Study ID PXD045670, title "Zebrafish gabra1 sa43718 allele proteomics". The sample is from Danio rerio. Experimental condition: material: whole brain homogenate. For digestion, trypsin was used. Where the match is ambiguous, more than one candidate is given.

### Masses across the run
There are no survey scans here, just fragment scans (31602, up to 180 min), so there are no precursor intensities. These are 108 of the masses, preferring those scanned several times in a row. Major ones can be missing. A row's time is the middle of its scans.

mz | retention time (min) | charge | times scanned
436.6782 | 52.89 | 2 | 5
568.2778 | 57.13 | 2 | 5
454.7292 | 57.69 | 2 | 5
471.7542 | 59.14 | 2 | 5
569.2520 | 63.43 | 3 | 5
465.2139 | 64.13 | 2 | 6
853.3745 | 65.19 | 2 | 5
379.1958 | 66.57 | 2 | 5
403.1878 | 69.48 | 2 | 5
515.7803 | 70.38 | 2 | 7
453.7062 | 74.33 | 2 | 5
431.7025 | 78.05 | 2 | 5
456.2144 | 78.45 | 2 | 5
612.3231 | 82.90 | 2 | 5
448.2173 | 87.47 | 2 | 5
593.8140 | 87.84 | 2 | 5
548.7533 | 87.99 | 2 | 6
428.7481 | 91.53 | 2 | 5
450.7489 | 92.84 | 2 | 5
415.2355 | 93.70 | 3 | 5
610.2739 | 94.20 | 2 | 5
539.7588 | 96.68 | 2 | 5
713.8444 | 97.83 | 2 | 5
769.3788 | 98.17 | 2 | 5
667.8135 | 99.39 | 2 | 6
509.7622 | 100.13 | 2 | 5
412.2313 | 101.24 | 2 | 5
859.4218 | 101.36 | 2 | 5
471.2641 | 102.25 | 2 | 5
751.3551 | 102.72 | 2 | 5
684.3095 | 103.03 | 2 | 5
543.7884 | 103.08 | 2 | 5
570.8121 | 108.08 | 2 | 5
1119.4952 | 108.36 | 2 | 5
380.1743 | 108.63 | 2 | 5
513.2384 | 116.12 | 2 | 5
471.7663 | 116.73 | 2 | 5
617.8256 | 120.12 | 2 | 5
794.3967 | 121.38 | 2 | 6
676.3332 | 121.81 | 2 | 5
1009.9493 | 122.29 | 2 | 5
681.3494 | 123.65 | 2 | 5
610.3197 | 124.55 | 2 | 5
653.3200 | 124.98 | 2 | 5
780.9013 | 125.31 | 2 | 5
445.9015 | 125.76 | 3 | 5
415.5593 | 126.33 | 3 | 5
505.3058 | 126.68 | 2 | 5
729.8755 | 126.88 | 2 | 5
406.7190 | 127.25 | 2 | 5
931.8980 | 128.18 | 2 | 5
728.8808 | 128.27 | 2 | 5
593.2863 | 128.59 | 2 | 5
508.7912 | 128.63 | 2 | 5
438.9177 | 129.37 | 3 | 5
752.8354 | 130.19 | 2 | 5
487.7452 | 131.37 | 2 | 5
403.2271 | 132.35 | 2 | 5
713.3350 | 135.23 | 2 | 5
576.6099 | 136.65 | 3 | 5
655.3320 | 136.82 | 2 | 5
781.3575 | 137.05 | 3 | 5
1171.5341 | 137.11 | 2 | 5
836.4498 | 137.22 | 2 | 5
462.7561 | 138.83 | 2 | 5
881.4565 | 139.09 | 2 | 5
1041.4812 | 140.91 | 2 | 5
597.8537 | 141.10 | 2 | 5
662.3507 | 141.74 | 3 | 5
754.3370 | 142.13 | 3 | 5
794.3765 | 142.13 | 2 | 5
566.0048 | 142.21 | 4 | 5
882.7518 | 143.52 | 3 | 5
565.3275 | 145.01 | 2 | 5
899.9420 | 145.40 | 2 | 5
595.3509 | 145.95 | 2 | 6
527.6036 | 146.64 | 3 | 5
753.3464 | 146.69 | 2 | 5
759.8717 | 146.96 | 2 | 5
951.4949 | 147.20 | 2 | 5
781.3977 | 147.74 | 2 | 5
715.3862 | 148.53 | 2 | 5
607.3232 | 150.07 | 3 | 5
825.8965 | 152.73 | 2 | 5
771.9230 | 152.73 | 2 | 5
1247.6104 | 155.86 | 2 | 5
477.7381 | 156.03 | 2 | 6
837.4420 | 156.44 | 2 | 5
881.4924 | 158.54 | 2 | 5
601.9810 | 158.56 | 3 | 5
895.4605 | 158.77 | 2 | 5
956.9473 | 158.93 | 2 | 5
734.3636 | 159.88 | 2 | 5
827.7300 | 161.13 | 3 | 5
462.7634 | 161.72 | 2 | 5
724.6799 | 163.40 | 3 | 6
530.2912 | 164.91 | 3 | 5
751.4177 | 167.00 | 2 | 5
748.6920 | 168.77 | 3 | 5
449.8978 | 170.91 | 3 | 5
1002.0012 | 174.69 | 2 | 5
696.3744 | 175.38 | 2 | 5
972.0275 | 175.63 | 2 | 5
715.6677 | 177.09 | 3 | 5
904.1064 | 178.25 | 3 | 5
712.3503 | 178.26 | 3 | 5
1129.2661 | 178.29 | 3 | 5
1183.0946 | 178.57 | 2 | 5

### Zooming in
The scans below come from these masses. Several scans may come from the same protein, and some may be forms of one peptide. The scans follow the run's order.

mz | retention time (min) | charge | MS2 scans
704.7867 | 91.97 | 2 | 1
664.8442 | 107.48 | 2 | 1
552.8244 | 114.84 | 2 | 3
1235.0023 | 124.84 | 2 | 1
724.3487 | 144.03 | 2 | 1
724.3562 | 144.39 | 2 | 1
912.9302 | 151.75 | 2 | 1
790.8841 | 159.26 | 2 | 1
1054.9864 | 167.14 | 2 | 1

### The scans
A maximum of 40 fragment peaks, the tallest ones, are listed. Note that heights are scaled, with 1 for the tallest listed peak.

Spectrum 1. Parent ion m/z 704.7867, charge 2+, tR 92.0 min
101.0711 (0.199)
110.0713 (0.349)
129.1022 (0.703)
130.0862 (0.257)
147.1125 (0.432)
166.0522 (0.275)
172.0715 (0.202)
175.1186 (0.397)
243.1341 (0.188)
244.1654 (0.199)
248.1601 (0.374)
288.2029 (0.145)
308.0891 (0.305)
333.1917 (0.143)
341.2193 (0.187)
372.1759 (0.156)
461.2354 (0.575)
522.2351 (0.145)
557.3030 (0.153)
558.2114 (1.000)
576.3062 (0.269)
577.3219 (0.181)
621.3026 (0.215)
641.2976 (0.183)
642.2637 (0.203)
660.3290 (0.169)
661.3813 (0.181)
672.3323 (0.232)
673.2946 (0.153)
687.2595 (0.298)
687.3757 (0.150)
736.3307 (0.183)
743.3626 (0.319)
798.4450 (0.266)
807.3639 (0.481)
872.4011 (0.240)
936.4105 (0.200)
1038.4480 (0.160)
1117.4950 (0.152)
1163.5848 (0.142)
Peptide call: GNGDEEADVM[Oxidation]EAR, almost certain
From: Matrin 3-like 1.2 isoform X1 (matr3l1.2, A0AC58H6E7)
Identified fragments:
807.3639  y7
175.1186  y1
672.3323  y6-CH4SO
621.3026  y5
172.0715  b2
936.4105  y8
736.3307  y6
557.3030  y5-CH4SO
522.2351  y4

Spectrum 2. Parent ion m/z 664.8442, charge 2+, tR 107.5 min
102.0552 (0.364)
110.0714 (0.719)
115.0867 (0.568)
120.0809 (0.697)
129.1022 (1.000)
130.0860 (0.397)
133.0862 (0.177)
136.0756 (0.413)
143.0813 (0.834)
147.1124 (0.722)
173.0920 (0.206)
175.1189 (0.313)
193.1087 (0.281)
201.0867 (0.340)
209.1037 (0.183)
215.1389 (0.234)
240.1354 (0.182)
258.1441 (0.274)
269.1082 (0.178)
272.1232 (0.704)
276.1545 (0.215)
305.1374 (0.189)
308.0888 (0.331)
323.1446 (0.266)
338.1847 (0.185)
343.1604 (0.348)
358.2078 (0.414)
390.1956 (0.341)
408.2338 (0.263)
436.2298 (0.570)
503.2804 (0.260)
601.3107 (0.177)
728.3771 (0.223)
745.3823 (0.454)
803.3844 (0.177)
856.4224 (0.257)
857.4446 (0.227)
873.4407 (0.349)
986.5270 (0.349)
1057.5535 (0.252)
Peptide call: AAEALQNQLNEK, almost certain
From: Huntingtin-interacting protein 1 (hip1, F1R6L2)
Identified fragments:
129.1022  y1-H2O
143.0813  b2
147.1124  y1
272.1232  b3
115.0867  a2
745.3823  y6
130.0860  y1-NH3
102.0552  immonium E
986.5270  y8
873.4407  y7
343.1604  b4
390.1956  y3
201.0867  int AE
258.1441  y2-H2O
503.2804  y4
1057.5535  y9
276.1545  y2
173.0920  int AE-CO

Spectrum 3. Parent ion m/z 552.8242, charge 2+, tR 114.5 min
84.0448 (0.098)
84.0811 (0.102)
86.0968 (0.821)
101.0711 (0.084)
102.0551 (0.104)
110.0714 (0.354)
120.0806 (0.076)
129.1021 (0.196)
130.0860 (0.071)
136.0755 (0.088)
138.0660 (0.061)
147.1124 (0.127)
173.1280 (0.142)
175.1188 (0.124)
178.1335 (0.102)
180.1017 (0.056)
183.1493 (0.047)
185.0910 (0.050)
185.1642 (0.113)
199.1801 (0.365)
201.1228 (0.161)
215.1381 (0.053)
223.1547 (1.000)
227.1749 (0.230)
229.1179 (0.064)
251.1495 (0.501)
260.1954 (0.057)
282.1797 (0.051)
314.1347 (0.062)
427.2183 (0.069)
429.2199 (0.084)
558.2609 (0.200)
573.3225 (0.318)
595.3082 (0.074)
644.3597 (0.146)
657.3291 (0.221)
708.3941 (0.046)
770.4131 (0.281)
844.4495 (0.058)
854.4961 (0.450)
Peptide call: HIPIAPSEIK, almost certain
From: Matrin 3-like 1.2 isoform X1 (matr3l1.2, A0AC58H6E7)
Identified fragments:
223.1547  a2
86.0968  immonium L/I
251.1495  b2
854.4961  y8
110.0714  immonium H
573.3225  y5
129.1021  y1-H2O
644.3597  y6
147.1124  y1
102.0551  immonium E
84.0811  immonium K-NH3
84.0448  immonium E-H2O
595.3082  int PIAPSE
130.0860  y1-NH3
427.2183  int PSEI
314.1347  int PSE
260.1954  y2
282.1797  int PIA
185.0910  int PS

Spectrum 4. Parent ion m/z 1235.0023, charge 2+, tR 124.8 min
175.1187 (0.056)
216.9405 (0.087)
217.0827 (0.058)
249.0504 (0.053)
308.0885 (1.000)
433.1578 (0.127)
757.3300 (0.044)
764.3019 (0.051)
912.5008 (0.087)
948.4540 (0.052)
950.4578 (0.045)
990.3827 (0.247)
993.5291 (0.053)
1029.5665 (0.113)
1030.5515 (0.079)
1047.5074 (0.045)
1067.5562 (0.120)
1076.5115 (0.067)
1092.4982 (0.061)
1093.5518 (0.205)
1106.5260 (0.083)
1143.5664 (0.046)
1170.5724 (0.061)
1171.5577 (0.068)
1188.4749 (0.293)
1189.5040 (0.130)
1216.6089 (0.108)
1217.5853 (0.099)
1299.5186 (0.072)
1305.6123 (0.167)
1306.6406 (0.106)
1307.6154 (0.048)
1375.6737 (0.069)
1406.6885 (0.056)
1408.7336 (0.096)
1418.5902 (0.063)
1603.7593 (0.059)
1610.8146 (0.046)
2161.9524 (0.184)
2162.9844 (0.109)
Peptide call: DTSEIQTM[Oxidation]ETEPTPEDEDEEK, highly likely
From: Matrin 3-like 1.2 isoform X1 (matr3l1.2, A0AC58H6E7)
Identified fragments:
1188.4749  y10
990.3827  y8
433.1578  b4
1299.5186  y11-H2O
1418.5902  y12
217.0827  b2
764.3019  y6
757.3300  b7-H2O

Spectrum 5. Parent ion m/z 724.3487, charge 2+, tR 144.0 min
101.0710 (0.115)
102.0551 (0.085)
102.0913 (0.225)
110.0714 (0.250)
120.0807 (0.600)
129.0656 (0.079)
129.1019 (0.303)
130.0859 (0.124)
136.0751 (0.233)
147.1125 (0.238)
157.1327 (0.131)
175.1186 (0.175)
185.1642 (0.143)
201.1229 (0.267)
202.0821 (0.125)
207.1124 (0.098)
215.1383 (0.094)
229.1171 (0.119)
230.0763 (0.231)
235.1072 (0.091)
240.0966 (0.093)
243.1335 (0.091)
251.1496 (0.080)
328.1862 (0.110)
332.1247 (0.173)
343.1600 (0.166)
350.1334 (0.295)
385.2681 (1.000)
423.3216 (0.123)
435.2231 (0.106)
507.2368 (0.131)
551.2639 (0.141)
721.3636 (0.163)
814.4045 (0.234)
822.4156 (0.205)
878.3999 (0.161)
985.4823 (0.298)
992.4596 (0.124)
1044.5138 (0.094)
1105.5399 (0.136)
Peptide call: FSDIYTGISTSEK, almost certain
From: Aryl hydrocarbon receptor nuclear translocator 2 (arnt2, Q9DG12)
Identified fragments:
120.0807  immonium F
129.1019  y1-H2O
985.4823  y9
350.1334  b3
147.1125  y1
136.0751  immonium Y
822.4156  y8
332.1247  b3-H2O
721.3636  y7
551.2639  y5
130.0859  y1-NH3
435.2231  int IYTG
207.1124  a2
235.1072  b2
102.0551  immonium E

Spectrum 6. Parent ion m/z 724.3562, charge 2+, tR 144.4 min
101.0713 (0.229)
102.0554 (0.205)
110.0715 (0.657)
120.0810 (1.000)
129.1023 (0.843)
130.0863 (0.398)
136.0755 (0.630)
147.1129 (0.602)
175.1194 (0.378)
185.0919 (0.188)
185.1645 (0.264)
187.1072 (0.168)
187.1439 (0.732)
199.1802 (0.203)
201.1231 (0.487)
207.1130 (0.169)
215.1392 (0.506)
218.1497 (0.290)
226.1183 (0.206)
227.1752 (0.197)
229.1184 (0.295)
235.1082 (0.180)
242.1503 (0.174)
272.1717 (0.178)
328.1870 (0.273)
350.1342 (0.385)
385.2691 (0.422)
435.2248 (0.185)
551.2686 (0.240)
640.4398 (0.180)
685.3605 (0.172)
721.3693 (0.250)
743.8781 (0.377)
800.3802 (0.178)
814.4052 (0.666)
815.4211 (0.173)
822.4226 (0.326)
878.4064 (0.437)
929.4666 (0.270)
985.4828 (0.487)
Same precursor as scan 5 and at about the same time. Shared peaks include that scan's b2, b3, y1, y5, y7, y8 and y9.
Peptide call: FSDIYTGISTSEK, highly likely
From: Aryl hydrocarbon receptor nuclear translocator 2 (arnt2, Q9DG12)
Identified fragments:
120.0810  immonium F
129.1023  y1-H2O
136.0755  immonium Y
147.1129  y1
985.4828  y9
130.0863  y1-NH3
350.1342  b3
822.4226  y8
721.3693  y7
551.2686  y5
102.0554  immonium E
435.2248  int IYTG
235.1082  b2
207.1130  a2

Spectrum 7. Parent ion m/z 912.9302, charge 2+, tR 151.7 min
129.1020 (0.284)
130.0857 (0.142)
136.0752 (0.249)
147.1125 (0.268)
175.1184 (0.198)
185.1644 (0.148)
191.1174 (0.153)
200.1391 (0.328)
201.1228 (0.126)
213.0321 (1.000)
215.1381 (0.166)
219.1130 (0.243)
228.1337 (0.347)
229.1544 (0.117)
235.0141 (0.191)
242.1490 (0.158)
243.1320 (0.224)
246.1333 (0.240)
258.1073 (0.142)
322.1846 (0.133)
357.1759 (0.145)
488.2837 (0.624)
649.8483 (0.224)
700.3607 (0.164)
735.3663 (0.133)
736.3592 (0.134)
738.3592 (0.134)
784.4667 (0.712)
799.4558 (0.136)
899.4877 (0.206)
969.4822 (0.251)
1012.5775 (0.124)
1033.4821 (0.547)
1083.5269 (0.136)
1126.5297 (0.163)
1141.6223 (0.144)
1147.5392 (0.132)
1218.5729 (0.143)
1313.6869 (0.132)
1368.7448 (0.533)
Peptide call: AFIQM[Oxidation]ANPDDAEM[Oxidation]LVK, highly likely
From: Matrin 3-like 1.2 isoform X1 (matr3l1.2, A0AC58H6E7)
Identified fragments:
1033.4821  y9
129.1020  y1-H2O
147.1125  y1
219.1130  b2
191.1174  a2
1218.5729  y11
130.0857  y1-NH3
1083.5269  y10-CH4SO
1147.5392  y10
229.1544  y2-NH3

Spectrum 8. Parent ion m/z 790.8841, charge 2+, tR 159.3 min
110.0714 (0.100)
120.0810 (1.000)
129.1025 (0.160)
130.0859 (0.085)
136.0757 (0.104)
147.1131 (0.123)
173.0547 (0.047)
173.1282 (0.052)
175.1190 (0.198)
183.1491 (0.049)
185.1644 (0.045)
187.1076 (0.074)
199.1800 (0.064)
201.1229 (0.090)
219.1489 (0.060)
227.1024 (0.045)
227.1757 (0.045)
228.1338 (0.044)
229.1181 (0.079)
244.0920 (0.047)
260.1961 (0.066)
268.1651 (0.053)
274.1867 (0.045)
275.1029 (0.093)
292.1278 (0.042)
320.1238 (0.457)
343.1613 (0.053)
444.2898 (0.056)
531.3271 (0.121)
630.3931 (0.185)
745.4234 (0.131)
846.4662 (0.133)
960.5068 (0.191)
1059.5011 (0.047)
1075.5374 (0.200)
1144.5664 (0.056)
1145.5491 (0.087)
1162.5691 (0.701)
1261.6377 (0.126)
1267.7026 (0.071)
Peptide call: DGFVSDNTDVSGLVR, almost certain
From: Huntingtin-interacting protein 1 (hip1, F1R6L2)
Identified fragments:
120.0810  immonium F
1162.5691  y11
320.1238  b3
1075.5374  y10
175.1190  y1
960.5068  y9
630.3931  y6
846.4662  y8
745.4234  y7
1261.6377  y12
531.3271  y5
1145.5491  y11-NH3
187.1076  int VS
444.2898  y4
1144.5664  y11-H2O
173.0547  b2
274.1867  y2
292.1278  a3

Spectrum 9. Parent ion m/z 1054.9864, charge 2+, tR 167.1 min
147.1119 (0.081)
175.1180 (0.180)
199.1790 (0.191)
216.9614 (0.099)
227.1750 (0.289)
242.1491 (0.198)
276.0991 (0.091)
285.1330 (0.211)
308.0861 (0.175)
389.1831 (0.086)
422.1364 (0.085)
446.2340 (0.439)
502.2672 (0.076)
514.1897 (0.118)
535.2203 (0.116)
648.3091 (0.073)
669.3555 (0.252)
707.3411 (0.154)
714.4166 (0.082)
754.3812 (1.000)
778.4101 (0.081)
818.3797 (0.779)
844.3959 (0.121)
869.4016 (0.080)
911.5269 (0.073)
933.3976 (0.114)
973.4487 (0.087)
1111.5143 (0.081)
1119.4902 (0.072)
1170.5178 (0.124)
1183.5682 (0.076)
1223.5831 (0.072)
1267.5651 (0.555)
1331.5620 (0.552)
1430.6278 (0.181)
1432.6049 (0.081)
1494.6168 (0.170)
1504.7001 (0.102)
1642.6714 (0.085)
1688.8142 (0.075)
Peptide call: LLLQM[Oxidation]YPDWDPQM[Oxidation]PSSR, highly likely
From: Matrin 3-like 1.2 isoform X1 (matr3l1.2, A0AC58H6E7)
Identified fragments:
754.3812  y7-CH4SO
818.3797  y7
1267.5651  y11-CH4SO
1331.5620  y11
446.2340  y4
227.1750  b2
199.1790  a2
1430.6278  y12-CH4SO
175.1180  y1
1494.6168  y12
1170.5178  y10-CH4SO
514.1897  int PDWD
933.3976  y8
389.1831  int LQM[Oxidation]
714.4166  b6-CH4SO
778.4101  b6
869.4016  y8-CH4SO
502.2672  int LLQM[Oxidation]
1119.4902  y9

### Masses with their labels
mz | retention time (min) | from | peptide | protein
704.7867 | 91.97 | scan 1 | GNGDEEADVM[Oxidation]EAR | matr3l1.2
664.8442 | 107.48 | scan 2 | AAEALQNQLNEK | hip1
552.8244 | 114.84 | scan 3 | HIPIAPSEIK | matr3l1.2
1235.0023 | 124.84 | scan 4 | DTSEIQTM[Oxidation]ETEPTPEDEDEEK | matr3l1.2
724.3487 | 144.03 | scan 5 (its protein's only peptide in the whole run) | FSDIYTGISTSEK | arnt2 (rests on one peptide)
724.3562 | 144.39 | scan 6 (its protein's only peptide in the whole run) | FSDIYTGISTSEK | arnt2 (rests on one peptide)
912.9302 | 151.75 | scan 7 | AFIQM[Oxidation]ANPDDAEM[Oxidation]LVK | matr3l1.2
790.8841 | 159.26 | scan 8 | DGFVSDNTDVSGLVR | hip1
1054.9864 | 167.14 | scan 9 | LLLQM[Oxidation]YPDWDPQM[Oxidation]PSSR | matr3l1.2

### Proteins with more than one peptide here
- Scans 1, 3, 4, 7 and 9: 5 peptides of Matrin 3-like 1.2 isoform X1 (matr3l1.2, A0AC58H6E7). These scans cover residues 273-289, 479-494, 580-592, 1033-1053 and 1073-1082 of its 1155 residues.
- Scans 2 and 8: 2 peptides of Huntingtin-interacting protein 1 (hip1, F1R6L2). These scans cover residues 616-627 and 698-712 of its 1048 residues.